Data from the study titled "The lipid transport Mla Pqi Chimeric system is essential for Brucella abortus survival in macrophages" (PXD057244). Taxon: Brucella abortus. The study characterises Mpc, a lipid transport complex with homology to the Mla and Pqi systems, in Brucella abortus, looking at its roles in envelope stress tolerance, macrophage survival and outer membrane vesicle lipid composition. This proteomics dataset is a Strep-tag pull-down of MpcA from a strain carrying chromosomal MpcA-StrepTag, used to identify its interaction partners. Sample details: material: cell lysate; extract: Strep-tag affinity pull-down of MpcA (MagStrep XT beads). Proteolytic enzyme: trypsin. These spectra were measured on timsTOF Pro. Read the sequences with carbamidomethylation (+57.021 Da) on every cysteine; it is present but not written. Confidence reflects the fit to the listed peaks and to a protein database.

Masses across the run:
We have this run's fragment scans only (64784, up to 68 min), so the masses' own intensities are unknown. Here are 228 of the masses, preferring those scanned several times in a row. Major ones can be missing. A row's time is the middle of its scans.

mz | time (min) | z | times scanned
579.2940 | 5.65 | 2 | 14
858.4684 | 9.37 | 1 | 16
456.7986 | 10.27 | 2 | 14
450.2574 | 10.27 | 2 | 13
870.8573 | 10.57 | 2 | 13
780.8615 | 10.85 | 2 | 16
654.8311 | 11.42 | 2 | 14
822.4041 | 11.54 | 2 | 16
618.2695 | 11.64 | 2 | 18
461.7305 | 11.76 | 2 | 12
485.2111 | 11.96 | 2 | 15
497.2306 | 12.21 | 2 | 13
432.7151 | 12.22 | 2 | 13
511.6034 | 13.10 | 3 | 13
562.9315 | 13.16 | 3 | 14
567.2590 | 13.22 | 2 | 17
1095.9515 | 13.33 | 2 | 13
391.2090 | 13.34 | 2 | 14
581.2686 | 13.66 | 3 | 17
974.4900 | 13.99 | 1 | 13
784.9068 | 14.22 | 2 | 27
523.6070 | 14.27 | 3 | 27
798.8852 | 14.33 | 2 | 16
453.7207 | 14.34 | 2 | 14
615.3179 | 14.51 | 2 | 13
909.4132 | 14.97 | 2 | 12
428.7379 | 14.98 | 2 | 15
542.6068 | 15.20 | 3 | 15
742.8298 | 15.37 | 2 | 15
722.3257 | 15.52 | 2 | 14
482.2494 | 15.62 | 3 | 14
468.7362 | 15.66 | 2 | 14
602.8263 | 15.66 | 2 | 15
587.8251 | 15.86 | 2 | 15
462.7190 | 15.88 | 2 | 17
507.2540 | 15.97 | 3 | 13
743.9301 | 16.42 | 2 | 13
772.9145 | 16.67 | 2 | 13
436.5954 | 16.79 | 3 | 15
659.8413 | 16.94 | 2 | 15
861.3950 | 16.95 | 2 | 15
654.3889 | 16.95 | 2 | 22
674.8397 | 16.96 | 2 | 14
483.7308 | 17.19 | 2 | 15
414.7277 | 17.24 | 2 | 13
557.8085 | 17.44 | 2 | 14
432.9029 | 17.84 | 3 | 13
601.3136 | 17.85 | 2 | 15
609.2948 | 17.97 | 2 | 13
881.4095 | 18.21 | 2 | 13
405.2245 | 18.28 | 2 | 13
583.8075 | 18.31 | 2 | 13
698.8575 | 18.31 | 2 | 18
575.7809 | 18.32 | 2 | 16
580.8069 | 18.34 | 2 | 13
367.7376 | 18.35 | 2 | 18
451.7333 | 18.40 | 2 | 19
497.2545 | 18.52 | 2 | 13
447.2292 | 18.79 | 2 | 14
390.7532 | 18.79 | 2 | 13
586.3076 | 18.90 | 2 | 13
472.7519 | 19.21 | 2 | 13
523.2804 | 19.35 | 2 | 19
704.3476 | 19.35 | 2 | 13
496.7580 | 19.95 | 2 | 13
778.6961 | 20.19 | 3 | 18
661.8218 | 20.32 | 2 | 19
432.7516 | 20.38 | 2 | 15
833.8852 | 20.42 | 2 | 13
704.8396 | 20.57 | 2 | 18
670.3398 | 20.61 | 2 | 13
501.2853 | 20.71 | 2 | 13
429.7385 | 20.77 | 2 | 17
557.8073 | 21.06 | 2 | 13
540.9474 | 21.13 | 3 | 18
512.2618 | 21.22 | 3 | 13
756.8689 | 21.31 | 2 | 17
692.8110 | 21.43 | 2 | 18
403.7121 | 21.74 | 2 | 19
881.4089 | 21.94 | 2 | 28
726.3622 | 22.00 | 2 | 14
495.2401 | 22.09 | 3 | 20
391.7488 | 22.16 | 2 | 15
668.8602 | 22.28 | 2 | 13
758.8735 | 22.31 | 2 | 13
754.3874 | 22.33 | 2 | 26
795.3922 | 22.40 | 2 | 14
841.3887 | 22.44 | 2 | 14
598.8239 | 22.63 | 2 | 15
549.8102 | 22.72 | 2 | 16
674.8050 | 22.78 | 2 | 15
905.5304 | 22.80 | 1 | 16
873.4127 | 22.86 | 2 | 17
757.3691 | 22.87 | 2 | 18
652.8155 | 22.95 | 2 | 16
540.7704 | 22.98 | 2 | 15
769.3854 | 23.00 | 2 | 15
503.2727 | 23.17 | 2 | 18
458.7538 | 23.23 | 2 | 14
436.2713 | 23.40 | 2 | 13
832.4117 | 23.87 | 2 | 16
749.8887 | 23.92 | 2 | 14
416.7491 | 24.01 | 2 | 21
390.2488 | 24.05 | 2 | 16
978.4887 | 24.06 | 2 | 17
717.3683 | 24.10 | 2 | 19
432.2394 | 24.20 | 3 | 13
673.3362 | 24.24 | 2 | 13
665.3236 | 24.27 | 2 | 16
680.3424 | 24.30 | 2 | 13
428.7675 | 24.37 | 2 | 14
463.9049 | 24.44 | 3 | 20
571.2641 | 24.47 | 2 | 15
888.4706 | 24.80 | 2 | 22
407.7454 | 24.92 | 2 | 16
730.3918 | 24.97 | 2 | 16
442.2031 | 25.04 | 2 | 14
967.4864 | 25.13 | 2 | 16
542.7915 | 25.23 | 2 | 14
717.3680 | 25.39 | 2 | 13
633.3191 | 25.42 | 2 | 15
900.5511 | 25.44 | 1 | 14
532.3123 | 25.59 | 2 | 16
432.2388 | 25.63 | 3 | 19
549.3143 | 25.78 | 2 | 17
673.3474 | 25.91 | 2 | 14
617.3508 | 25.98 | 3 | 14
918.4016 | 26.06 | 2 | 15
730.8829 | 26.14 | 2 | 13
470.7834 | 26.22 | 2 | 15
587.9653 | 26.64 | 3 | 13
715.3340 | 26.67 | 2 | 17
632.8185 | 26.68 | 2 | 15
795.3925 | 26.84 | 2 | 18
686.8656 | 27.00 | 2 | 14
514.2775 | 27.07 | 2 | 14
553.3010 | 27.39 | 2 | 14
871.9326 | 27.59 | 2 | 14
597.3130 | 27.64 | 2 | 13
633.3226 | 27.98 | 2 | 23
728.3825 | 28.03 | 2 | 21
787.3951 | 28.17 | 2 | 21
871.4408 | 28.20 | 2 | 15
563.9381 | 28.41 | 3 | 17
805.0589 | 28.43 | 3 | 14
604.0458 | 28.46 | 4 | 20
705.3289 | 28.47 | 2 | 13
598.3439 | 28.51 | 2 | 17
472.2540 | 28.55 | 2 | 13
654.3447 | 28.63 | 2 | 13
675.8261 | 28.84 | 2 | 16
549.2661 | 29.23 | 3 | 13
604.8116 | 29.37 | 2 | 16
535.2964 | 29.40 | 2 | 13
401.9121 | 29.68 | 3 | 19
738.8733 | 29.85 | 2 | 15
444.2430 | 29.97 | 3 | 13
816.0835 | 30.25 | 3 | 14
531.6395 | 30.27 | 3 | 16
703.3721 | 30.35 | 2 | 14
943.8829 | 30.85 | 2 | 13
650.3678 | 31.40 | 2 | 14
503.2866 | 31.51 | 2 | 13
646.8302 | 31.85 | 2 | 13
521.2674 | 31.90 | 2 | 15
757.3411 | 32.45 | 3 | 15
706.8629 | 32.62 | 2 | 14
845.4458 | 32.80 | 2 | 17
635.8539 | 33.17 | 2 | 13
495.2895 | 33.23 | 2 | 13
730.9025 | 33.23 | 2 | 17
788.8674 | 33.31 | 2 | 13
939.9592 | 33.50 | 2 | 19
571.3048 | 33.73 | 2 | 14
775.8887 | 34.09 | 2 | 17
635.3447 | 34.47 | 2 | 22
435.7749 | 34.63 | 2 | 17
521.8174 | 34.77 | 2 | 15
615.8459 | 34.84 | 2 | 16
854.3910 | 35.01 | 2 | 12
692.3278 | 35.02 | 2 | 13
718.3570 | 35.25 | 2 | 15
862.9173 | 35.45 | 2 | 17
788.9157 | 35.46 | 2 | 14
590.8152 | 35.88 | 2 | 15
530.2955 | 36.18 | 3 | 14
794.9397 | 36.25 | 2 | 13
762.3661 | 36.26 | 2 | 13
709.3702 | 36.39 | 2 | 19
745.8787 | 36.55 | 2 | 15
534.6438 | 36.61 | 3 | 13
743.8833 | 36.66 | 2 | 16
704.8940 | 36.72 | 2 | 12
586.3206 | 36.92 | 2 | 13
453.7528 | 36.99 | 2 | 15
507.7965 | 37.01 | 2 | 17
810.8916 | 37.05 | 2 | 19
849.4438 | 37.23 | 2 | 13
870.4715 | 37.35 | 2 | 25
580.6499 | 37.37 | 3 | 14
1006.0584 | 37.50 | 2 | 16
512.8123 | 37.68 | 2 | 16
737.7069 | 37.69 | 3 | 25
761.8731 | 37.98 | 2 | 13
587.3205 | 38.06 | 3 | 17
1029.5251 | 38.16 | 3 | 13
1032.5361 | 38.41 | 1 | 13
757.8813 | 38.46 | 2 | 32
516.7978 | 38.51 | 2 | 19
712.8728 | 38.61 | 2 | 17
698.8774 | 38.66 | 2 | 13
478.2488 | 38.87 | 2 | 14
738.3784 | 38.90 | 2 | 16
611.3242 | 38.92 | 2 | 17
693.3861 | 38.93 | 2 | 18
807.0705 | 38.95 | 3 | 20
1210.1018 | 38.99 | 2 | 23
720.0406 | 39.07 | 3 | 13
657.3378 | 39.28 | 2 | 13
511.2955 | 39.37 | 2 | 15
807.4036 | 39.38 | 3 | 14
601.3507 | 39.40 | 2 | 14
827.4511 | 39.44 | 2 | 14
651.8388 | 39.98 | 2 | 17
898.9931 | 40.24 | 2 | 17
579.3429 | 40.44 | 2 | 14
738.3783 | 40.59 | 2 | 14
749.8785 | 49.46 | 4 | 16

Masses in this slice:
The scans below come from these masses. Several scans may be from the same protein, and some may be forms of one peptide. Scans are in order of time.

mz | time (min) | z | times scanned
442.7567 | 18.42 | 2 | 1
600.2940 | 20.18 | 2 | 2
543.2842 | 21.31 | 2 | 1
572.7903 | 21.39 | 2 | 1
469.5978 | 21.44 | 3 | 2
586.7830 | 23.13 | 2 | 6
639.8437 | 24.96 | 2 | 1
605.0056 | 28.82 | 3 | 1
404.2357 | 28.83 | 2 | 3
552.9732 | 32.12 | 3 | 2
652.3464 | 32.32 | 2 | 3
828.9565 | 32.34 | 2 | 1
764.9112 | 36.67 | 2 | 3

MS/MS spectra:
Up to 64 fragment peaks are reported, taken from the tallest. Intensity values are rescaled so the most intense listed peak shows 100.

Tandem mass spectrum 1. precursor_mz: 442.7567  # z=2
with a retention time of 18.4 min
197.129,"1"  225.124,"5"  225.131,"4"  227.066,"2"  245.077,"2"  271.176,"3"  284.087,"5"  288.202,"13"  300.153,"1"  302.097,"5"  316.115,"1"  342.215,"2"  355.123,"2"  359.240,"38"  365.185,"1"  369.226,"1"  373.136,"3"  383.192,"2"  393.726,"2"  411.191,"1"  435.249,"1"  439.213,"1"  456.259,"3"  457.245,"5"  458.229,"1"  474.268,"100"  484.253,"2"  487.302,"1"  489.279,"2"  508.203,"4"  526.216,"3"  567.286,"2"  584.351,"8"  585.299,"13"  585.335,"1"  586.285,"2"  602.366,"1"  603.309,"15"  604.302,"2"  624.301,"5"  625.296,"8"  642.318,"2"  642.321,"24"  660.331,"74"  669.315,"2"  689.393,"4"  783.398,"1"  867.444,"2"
Peak annotations: none made
Peptide: unidentified

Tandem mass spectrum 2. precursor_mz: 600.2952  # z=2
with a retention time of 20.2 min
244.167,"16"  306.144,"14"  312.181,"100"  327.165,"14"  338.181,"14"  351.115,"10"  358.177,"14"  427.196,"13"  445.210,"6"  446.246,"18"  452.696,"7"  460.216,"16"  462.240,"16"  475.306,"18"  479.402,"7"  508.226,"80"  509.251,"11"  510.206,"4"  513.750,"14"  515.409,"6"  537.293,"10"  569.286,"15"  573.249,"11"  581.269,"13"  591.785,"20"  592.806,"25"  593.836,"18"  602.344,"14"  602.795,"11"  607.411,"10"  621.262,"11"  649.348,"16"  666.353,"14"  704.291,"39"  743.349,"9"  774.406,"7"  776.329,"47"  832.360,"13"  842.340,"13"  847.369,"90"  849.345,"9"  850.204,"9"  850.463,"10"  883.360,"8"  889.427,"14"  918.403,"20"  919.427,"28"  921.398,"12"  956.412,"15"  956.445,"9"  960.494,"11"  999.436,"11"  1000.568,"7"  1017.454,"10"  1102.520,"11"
Peak annotations: 312.181 y2, 847.369 y7, 508.226 y9^2, 776.329 y6, 591.785 precursor-17^2, 918.403 y8, 306.144 int ASF, 327.165 int PAAS
Peptide: AIPAASFDDHR
Assignment confidence: confident, 99%
Alternatives: none
From: Hypothetical membrane protein (BruAb1_1971, Q57AQ9)

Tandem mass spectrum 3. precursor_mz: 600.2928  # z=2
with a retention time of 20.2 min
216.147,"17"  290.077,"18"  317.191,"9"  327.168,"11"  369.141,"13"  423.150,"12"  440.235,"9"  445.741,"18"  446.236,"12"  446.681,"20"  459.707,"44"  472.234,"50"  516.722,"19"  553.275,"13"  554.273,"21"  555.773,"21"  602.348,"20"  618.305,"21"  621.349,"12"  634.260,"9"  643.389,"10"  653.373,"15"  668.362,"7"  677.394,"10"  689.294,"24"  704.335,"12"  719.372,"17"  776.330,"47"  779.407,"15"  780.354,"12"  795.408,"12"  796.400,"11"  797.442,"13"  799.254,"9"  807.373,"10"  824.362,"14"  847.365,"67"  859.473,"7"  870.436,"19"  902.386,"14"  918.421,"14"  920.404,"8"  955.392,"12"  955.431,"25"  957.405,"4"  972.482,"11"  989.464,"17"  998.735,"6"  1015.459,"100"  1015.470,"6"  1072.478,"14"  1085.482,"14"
The same precursor as scan 2 and at about the same time. Recurring here: scan 2's y6, y7 and y8.
Peak annotations: 1015.459 y9, 847.365 y7, 776.330 y6, 459.707 y8^2, 689.294 y5, 555.773 y10-18^2, 918.421 y8, 327.168 int PAAS
Peptide: AIPAASFDDHR
Assignment confidence: confident, 99%
Alternatives: none
From: Hypothetical membrane protein (BruAb1_1971, Q57AQ9)

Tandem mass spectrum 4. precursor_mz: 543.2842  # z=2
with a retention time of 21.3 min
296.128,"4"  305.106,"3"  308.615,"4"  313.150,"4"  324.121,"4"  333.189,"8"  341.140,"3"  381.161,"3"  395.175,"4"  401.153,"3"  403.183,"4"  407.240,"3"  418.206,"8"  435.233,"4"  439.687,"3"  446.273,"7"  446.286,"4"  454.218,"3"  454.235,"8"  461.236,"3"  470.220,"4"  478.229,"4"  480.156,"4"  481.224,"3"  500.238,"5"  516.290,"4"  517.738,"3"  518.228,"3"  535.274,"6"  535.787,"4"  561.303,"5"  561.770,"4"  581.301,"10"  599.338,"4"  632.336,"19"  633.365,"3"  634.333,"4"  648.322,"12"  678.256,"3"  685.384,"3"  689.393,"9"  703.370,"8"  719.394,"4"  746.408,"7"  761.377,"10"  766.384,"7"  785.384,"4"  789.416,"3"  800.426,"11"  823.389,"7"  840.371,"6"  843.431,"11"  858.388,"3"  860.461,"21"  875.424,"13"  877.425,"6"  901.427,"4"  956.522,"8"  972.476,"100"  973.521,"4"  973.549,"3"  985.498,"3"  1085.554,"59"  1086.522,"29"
Peak annotations: 972.476 y9, 1085.554 precursor, 632.336 y6, 875.424 y8, 761.377 y7, 333.189 y3, 454.235 b4, 823.389 b8-17, 446.273 y4, 561.303 y5, 478.229 y9-17^2, 858.388 y8-17
Peptide: LPNEADLSAR
Assignment confidence: confident, 99%
Alternatives: none
From: Transcriptional regulator, GntR family (BruAb1_0582, Q57EH3)

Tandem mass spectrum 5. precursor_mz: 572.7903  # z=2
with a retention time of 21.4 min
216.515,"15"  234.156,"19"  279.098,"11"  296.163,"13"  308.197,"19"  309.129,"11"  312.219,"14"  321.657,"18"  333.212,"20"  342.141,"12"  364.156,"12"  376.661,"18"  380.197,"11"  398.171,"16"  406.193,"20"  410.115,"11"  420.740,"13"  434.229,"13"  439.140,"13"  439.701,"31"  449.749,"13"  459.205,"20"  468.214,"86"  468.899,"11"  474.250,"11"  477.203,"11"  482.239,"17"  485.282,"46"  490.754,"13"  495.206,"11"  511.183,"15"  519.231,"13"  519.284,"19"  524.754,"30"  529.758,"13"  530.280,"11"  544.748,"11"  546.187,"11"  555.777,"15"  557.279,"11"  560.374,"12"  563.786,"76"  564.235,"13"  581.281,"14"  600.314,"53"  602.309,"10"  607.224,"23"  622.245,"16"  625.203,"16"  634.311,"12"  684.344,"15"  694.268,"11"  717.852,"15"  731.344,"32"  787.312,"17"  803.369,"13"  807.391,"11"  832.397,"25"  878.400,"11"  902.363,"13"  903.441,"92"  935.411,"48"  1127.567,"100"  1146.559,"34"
Peak annotations: 903.441 y9, 563.786 precursor-18^2, 600.314 y6, 485.282 y5, 731.344 y7, 832.397 y8, 296.163 b3-17
Peptide: QLATMDGPGVR
Assignment confidence: confident, 99%
Alternatives: none
From: Hypothetical membrane protein (BruAb1_1971, Q57AQ9)

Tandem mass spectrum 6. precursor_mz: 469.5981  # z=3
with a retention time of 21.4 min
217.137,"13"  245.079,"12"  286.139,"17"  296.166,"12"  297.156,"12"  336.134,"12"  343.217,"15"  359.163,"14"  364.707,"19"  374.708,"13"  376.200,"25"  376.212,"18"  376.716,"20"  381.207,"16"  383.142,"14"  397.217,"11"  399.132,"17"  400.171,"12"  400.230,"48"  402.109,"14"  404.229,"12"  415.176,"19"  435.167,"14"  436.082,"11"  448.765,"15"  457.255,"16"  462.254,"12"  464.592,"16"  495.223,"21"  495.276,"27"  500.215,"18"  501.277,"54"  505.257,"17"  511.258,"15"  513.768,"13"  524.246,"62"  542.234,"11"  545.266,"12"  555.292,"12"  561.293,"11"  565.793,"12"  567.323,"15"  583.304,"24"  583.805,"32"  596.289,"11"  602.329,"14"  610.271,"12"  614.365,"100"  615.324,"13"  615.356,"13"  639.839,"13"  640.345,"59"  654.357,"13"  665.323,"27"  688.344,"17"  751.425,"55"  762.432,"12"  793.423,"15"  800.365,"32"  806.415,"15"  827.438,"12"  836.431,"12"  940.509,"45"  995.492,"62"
Peak annotations: 614.365 y5, 995.492 y8, 751.425 y6, 501.277 y4, 400.230 y3, 583.805 y10^2 isotope, 495.276 b9-18^2, 583.304 y10^2, 495.223 int LDEH, 376.212 y6^2, 286.139 int GLD, 793.423 b7, 639.839 y11^2, 397.217 b7^2
Peptide: KLGLDEHLTPQR
Assignment confidence: confident, 99%
Alternatives: none
From: Fe-S metabolism associated domain-containing protein (BruAb1_0596, Q57EG0)

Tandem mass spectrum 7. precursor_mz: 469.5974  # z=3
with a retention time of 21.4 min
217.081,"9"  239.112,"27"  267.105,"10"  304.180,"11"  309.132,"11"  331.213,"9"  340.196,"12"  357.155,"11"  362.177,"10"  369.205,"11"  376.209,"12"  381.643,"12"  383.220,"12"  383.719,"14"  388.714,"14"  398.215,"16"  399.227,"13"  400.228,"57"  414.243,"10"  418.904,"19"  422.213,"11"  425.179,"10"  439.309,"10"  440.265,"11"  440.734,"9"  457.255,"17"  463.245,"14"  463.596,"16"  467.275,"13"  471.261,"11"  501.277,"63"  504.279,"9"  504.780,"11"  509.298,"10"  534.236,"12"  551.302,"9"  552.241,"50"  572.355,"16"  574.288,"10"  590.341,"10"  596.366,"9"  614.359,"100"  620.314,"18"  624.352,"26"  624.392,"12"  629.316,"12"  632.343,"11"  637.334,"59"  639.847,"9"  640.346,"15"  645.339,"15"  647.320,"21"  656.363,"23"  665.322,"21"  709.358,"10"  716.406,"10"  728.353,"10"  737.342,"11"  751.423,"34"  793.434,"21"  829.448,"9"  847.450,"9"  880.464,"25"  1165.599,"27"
Same precursor as scan 6 and at about the same time. Shared peaks include scan 6's b7, y3, y4, y5, y6, y6^2 and y11^2.
Peak annotations: 614.359 y5, 501.277 y4, 400.228 y3, 751.423 y6, 1165.599 y10, 880.464 y7, 656.363 b6, 793.434 b7, 463.596 precursor-18^3, 376.209 y6^2, 574.288 y10-18^2, 639.847 y11^2, 440.734 y7^2, 504.279 b9^2
Peptide: KLGLDEHLTPQR
Assignment confidence: confident, 99%
Alternatives: none
From: Fe-S metabolism associated domain-containing protein (BruAb1_0596, Q57EG0)

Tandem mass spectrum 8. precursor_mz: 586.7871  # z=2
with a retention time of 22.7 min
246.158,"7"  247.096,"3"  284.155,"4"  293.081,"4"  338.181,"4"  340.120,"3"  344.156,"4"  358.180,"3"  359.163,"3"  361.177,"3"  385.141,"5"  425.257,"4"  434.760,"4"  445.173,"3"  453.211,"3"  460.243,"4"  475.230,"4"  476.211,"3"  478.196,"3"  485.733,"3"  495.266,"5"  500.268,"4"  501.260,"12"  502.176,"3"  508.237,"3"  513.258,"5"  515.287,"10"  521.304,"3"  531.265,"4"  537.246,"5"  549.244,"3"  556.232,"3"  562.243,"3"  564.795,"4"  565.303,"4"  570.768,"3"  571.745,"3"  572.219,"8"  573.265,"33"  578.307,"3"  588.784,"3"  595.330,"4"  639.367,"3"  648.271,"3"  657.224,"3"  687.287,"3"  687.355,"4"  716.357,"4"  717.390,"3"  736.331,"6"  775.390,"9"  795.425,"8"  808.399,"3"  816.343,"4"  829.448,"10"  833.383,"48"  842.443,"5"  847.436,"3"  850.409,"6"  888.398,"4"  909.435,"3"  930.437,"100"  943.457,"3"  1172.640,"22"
Peak annotations: 930.437 y8, 833.383 y7, 573.265 y5, 246.158 y2, 736.331 y6, 513.258 y9-18^2, 344.156 y3-17, 358.180 int PPY, 556.232 y5-17, 476.211 y4
Peptide: ELPPYPDDAR
Assignment confidence: confident, 99%
Alternatives: none
From: Fe-S metabolism associated domain-containing protein (BruAb1_0596, Q57EG0)

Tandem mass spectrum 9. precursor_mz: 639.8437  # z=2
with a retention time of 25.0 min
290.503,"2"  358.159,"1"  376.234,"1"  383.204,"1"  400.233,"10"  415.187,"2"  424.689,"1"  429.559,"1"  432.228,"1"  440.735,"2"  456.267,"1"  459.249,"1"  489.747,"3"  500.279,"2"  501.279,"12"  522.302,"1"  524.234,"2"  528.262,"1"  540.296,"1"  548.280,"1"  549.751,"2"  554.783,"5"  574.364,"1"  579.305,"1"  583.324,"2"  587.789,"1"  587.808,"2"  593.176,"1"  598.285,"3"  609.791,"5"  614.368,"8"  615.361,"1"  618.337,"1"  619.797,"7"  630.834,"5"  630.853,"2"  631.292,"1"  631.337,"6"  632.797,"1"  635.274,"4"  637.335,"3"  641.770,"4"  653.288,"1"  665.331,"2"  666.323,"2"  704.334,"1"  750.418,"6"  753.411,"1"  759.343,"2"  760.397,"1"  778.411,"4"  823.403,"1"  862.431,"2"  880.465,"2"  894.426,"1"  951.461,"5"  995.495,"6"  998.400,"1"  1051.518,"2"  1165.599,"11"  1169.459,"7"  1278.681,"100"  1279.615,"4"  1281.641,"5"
Relative to scan 7, the neutral mass is about 128.10 Da lighter. The peaks in common include scan 7's y3, y4, y5, y7, y7^2 and y10. Moved by the same mass: scan 7's b6 to 528.262 (b5 here), b7 to 665.331 (b6 here).
Peak annotations: 1278.681 precursor, 501.279 y4, 1165.599 y10, 400.233 y3, 614.368 y5, 750.418 a7, 995.495 y8, 631.337 precursor-17^2, 630.834 precursor-18^2, 778.411 b7, 637.335 a6, 665.331 b6, 440.735 y7^2, 880.465 y7, 432.228 y7-17^2, 358.159 int LDE, 528.262 b5, 383.204 y3-17, 760.397 b7-18
Peptide: LGLDEHLTPQR
Assignment confidence: confident, 99%
Alternatives: none
From: Fe-S metabolism associated domain-containing protein (BruAb1_0596, Q57EG0)

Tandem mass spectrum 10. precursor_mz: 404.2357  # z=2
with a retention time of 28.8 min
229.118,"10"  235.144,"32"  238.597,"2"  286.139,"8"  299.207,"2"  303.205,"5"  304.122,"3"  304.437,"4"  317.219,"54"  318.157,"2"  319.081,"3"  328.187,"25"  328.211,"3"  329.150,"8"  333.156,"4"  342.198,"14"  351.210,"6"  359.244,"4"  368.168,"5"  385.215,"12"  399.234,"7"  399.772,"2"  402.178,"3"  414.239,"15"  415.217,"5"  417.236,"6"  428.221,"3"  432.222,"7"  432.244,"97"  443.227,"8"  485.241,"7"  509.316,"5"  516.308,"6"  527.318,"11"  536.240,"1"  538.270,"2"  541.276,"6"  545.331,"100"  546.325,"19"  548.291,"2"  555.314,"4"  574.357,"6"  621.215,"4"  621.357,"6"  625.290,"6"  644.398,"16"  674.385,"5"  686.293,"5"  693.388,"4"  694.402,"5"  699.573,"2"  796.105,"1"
Peak annotations: 545.331 y5, 432.244 y4, 317.219 y3, 235.144 a2, 328.187 int VID, 644.398 y6, 414.239 y4-18, 527.318 y5-18, 229.118 int ID, 286.139 int DLG, 415.217 y4-17, 299.207 y3-18
Peptide: YVIDLGK
Assignment confidence: confident, 98%
Alternatives: none
From: Fe-S metabolism associated domain-containing protein (BruAb1_0596, Q57EG0)

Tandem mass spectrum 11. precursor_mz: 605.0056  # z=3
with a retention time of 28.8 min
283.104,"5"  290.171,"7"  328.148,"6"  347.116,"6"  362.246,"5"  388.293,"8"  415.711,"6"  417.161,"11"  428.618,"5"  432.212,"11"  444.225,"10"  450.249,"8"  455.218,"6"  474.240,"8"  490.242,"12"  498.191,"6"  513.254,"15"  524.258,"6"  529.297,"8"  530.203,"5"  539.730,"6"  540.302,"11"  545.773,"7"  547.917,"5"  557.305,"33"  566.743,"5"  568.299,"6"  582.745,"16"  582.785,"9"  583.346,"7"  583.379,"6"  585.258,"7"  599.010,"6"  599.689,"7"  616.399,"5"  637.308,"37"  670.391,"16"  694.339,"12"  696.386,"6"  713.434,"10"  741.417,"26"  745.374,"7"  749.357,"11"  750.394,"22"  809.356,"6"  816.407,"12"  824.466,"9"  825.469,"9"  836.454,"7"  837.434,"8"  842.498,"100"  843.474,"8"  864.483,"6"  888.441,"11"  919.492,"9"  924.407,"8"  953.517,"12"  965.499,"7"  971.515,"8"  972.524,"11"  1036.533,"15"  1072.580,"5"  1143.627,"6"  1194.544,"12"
Peak annotations: 842.498 y7, 557.305 b5, 741.417 b7, 670.391 b6, 953.517 b9-18, 713.434 a7, 444.225 b4, 824.466 b8-18, 825.469 y7-17, 529.297 y14^3, 971.515 b9, 388.293 y3, 599.010 precursor-18^3, 1143.627 y10, 328.148 int TEP, 568.299 int PEEVL, 616.399 y5, 1072.580 y9
Peptide: RASEILATEPEEVLKK
Assignment confidence: probable, 90%
Alternatives: none
From: Fe-S metabolism associated domain-containing protein (BruAb1_0596, Q57EG0)

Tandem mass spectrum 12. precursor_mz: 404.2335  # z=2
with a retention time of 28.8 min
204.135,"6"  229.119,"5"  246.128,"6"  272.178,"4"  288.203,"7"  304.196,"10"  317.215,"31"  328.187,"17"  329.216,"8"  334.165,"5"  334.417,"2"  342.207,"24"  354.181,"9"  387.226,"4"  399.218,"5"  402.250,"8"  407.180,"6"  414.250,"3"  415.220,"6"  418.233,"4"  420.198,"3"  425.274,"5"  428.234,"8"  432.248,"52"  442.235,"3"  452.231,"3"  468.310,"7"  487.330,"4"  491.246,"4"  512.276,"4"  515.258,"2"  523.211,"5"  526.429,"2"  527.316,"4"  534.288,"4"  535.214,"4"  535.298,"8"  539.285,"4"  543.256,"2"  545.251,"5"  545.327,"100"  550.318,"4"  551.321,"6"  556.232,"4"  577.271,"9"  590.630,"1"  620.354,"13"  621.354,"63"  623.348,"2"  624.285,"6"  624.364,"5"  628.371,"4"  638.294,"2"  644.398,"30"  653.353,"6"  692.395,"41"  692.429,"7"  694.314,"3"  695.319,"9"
Same precursor as scan 10 and at about the same time. The peaks in common include that scan's y3, y4, y5 and y6.
Peak annotations: 545.327 y5, 432.248 y4, 317.215 y3, 644.398 y6, 328.187 int VID, 204.135 y2, 415.220 y4-17, 527.316 y5-18, 491.246 b4
Peptide: YVIDLGK
Assignment confidence: confident, 99%
Alternatives: none
From: Fe-S metabolism associated domain-containing protein (BruAb1_0596, Q57EG0)

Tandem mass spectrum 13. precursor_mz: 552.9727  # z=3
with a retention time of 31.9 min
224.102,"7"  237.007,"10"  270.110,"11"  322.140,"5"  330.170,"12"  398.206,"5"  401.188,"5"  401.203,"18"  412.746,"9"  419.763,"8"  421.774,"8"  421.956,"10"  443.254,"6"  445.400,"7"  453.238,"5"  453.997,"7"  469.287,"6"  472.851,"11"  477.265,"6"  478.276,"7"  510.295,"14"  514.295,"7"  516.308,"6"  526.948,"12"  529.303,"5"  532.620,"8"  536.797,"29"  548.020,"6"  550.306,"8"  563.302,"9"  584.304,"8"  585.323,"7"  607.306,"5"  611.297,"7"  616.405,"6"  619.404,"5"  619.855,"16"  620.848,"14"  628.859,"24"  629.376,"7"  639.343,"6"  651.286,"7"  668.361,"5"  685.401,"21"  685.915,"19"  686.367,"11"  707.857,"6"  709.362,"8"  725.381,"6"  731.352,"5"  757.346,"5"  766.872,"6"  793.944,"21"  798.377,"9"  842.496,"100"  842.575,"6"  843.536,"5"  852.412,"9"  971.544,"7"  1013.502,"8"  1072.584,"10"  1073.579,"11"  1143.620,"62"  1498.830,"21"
Relative to scan 11, this peptide measures about 156.10 Da lighter. The peaks in common include scan 11's y5, y7, y9 and y10. Shifted by that mass: that scan's b5 to 401.203 (b4 here), b6 to 514.295 (b5 here), b7 to 585.323 (b6 here).
Peak annotations: 842.496 y7, 1143.620 y10, 536.797 y9^2, 628.859 y11^2, 685.401 y12^2, 1498.830 y13, 401.203 b4, 619.855 y11-18^2, 686.367 b7, 1073.579 y9 isotope, 270.110 b3-18, 1072.584 y9, 563.302 y10-18^2, 412.746 y7-18^2, 585.323 b6, 514.295 b5, 971.544 y8, 616.405 y5, 477.265 y8-18^2, 668.361 b7-18
Peptide: ASEILATEPEEVLKK
Assignment confidence: confident, 99%
Alternatives: none
From: Fe-S metabolism associated domain-containing protein (BruAb1_0596, Q57EG0)

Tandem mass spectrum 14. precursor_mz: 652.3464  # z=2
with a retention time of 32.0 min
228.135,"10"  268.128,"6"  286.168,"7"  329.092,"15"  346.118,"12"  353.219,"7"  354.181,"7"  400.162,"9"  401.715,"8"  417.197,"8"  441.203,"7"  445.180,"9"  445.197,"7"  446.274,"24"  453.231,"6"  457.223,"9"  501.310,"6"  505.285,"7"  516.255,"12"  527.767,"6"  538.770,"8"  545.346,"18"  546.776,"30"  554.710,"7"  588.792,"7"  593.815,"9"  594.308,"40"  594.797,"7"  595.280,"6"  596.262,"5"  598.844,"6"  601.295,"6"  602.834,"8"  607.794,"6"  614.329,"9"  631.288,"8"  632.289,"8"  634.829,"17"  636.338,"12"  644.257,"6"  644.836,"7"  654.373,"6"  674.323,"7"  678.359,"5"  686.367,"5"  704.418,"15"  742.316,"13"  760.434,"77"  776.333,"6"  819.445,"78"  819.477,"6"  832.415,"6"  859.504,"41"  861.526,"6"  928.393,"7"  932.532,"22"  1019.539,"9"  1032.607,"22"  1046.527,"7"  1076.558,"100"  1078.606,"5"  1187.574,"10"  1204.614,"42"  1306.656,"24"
Peak annotations: 1076.558 y9, 760.434 y6, 1204.614 y10, 859.504 y7, 446.274 y3, 545.346 y4, 742.316 b7-17, 346.118 int QGC, 1187.574 y10-17, 228.135 b2, 1019.539 y8, 593.815 y10-18^2, 445.180 b4, 631.288 b6, 268.128 b3-17
Peptide: VQGCVSQVWLK
Assignment confidence: confident, 99%
Alternatives: none
From: Fe-S metabolism associated domain-containing protein (BruAb1_0596, Q57EG0)

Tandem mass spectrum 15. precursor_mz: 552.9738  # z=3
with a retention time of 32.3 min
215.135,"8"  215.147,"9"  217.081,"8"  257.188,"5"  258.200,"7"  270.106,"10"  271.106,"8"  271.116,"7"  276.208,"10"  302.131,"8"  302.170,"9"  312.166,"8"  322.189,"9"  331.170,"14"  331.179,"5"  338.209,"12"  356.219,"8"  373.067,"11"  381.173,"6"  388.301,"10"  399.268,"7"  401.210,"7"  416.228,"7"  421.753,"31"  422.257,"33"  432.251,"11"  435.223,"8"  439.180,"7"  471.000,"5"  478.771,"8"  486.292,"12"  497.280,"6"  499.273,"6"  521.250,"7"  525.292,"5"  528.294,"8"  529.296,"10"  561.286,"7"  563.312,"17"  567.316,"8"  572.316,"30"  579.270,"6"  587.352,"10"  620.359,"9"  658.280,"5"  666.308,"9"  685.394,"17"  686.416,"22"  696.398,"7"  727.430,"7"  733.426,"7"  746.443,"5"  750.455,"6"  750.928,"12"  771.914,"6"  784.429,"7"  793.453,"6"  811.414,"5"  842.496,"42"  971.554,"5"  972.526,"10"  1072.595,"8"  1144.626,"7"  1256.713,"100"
The same precursor as scan 13 and at about the same time. Shared peaks include that scan's b4, y7, y8, y9 and y12^2.
Peak annotations: 1256.713 y11, 842.496 y7, 422.257 y7^2 isotope, 421.753 y7^2, 572.316 y10^2, 563.312 y10-18^2, 685.394 y12^2, 338.209 int EIL-18, 529.296 y14^3, 270.106 b3-18, 1072.595 y9, 528.294 y9-17^2, 217.081 int SE, 356.219 int EIL, 567.316 b6-18, 401.210 b4, 784.429 y14-18^2, 696.398 int PEEVLK, 727.430 y6-18, 793.453 y14^2, 971.554 y8
Peptide: ASEILATEPEEVLKK
Assignment confidence: confident, 99%
Alternatives: none
From: Fe-S metabolism associated domain-containing protein (BruAb1_0596, Q57EG0)

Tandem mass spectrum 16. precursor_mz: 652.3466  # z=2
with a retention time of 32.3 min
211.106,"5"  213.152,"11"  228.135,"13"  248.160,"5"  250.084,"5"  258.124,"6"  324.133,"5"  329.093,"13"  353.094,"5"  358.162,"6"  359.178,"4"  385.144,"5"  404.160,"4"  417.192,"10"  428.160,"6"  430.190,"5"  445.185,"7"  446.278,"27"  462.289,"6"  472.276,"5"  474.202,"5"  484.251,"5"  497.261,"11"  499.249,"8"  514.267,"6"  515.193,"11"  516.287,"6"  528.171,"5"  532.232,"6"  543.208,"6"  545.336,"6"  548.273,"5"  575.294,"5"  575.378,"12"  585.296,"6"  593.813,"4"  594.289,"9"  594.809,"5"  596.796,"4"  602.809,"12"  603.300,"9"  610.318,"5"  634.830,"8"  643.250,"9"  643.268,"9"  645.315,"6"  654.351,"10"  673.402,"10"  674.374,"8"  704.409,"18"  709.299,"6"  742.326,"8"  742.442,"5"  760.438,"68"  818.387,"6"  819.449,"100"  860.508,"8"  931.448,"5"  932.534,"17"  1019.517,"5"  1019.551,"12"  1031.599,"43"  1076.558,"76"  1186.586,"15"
Same precursor as scan 14 and at about the same time. Recurring here: scan 14's b2, b4, y3, y4, y6, y8 and y9.
Peak annotations: 1076.558 y9, 760.438 y6, 446.278 y3, 1186.586 y10-18, 228.135 b2, 602.809 y10^2, 1019.551 y8, 673.402 y5, 417.192 a4, 594.289 y10-17^2, 742.326 b7-17, 445.185 b4, 428.160 b4-17, 545.336 y4, 211.106 b2-17, 404.160 int GCVS, 593.813 y10-18^2
Peptide: VQGCVSQVWLK
Assignment confidence: confident, 99%
Alternatives: none
From: Fe-S metabolism associated domain-containing protein (BruAb1_0596, Q57EG0)

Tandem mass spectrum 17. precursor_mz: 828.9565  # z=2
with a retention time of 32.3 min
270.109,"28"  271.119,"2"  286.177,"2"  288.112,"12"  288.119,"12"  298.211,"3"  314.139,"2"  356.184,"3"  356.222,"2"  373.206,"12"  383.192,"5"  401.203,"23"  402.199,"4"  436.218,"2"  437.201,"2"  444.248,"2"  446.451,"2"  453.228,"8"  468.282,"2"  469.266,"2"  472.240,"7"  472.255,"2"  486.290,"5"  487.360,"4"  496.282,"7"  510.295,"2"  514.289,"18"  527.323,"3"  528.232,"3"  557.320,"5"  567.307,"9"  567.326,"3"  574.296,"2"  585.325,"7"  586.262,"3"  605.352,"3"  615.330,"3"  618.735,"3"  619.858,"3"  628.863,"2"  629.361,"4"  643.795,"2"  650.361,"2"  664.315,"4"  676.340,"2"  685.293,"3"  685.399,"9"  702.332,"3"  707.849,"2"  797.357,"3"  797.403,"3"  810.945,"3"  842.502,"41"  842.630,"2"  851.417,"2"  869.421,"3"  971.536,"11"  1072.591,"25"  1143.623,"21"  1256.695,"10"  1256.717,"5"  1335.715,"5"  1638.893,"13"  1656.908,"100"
Same neutral mass as scan 15, at another charge and at about the same time. Recurring here: scan 15's b4, y7, y8, y9, y11 and y12^2.
Peak annotations: 1656.908 precursor, 842.502 y7, 270.109 b3-18, 1072.591 y9, 401.203 b4, 1143.623 y10, 514.289 b5, 288.119 b3, 373.206 a4, 971.536 y8, 685.399 y12^2, 567.307 b6-18, 496.282 b5-18, 585.325 b6, 486.290 a5, 383.192 b4-18, 1256.717 y11, 487.360 y4, 797.403 b8-18, 298.211 int ILA, 619.858 y11-18^2, 628.863 y11^2, 286.177 int LAT
Peptide: ASEILATEPEEVLKK
Assignment confidence: confident, 99%
Alternatives: none
From: Fe-S metabolism associated domain-containing protein (BruAb1_0596, Q57EG0)

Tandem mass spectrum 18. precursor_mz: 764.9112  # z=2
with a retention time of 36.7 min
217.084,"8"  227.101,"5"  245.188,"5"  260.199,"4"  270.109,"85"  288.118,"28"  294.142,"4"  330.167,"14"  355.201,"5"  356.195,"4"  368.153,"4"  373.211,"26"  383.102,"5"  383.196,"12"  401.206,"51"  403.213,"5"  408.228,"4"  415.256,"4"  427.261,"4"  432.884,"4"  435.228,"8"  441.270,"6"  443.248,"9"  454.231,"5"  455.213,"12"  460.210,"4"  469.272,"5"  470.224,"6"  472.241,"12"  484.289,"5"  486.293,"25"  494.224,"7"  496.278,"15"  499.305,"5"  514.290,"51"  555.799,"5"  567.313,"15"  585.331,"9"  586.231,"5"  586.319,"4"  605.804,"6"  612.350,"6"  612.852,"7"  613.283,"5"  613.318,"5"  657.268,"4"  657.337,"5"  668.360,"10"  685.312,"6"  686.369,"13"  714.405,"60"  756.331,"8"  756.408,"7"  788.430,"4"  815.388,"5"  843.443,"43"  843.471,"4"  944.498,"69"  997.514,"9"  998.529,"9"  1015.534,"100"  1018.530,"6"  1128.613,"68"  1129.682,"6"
Against scan 13, the neutral mass is about 128.09 Da lighter. Recurring here: scan 13's b4, b5, b6 and b7. Moved by the same mass: that scan's y7 to 714.405 (y6 here), y8 to 843.443 (y7 here), y9 to 944.498 (y8 here), y10 to 1015.534 (y9 here).
Peak annotations: 1015.534 y9, 270.109 b3-18, 944.498 y8, 1128.613 y10, 714.405 y6, 401.206 b4, 514.290 b5, 843.443 y7, 288.118 b3, 373.211 a4, 486.293 a5, 567.313 b6-18, 496.278 b5-18, 330.167 int SEI, 686.369 b7, 383.196 b4-18, 455.213 int PEEV, 668.360 b7-18, 443.248 int SEIL, 585.331 b6, 997.514 y9-18, 217.084 int SE, 756.408 precursor-17^2, 612.852 y11-17^2, 612.350 y11-18^2, 555.799 y10-18^2, 260.199 y2
Peptide: ASEILATEPEEVLK
Assignment confidence: confident, 99%
Alternatives: none
From: Fe-S metabolism associated domain-containing protein (BruAb1_0596, Q57EG0)

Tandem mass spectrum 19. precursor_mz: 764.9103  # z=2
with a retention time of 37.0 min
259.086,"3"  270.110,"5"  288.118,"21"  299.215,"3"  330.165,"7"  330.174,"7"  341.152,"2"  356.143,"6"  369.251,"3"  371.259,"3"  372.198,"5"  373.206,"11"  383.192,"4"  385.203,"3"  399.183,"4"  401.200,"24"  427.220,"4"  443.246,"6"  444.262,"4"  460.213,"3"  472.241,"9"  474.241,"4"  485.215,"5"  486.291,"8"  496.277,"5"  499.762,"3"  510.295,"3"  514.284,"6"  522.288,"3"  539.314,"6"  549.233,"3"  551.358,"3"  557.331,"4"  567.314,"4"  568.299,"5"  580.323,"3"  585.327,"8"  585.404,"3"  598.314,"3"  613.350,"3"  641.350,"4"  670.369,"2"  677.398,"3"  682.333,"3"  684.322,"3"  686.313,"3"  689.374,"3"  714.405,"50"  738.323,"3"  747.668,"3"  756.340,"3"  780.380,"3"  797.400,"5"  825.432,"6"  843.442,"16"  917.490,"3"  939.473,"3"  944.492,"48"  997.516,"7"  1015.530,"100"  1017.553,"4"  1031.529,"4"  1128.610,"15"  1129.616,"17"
Same precursor as scan 18 and at about the same time. Shared peaks include that scan's b4, b5, b6, y6, y7, y8, y9 and y10.
Peak annotations: 1015.530 y9, 714.405 y6, 944.492 y8, 401.200 b4, 288.118 b3, 1129.616 y10 isotope, 843.442 y7, 1128.610 y10, 373.206 a4, 585.327 b6, 486.291 a5, 330.165 int SEI, 997.516 y9-18, 443.246 int SEIL, 514.284 b5, 825.432 y7-18, 356.143 int EPE, 496.277 b5-18, 797.400 b8-18, 568.299 int PEEVL, 270.110 b3-18, 567.314 b6-18, 557.331 a6, 383.192 b4-18, 499.762 y9-17^2
Peptide: ASEILATEPEEVLK
Assignment confidence: probable, 90%
Alternatives: none
From: Fe-S metabolism associated domain-containing protein (BruAb1_0596, Q57EG0)

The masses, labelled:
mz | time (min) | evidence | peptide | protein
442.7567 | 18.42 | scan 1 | unknown | -
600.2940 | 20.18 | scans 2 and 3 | AIPAASFDDHR | Hypothetical membrane protein (Q57AQ9)
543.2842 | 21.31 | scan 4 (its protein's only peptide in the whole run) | LPNEADLSAR | Transcriptional regulator, GntR family (Q57EH3) (rests on one peptide)
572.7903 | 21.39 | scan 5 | QLATMDGPGVR | Hypothetical membrane protein (Q57AQ9)
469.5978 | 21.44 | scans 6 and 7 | KLGLDEHLTPQR | Fe-S metabolism associated domain-containing protein (Q57EG0)
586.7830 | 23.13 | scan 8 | ELPPYPDDAR | Fe-S metabolism associated domain-containing protein (Q57EG0)
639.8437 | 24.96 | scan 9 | LGLDEHLTPQR | Fe-S metabolism associated domain-containing protein (Q57EG0)
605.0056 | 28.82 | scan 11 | RASEILATEPEEVLKK | Fe-S metabolism associated domain-containing protein (Q57EG0)
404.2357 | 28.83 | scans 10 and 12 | YVIDLGK | Fe-S metabolism associated domain-containing protein (Q57EG0)
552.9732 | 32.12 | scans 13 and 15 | ASEILATEPEEVLKK | Fe-S metabolism associated domain-containing protein (Q57EG0)
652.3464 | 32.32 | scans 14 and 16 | VQGCVSQVWLK | Fe-S metabolism associated domain-containing protein (Q57EG0)
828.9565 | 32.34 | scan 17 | ASEILATEPEEVLKK | Fe-S metabolism associated domain-containing protein (Q57EG0)
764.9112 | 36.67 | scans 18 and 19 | ASEILATEPEEVLK | Fe-S metabolism associated domain-containing protein (Q57EG0)

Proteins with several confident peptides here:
- Scans 2, 3 and 5: 2 peptides of Hypothetical membrane protein (BruAb1_1971, Q57AQ9). These scans cover residues 166-176 and 321-331 of its 333 residues.
- Scans 6, 7, 8, 9, 10, 11, 12, 13, 14, 15, 16, 17, 18 and 19: 8 peptides of Fe-S metabolism associated domain-containing protein (BruAb1_0596, Q57EG0). These scans cover residues 24-40, 46-56 and 93-119 of its 141 residues.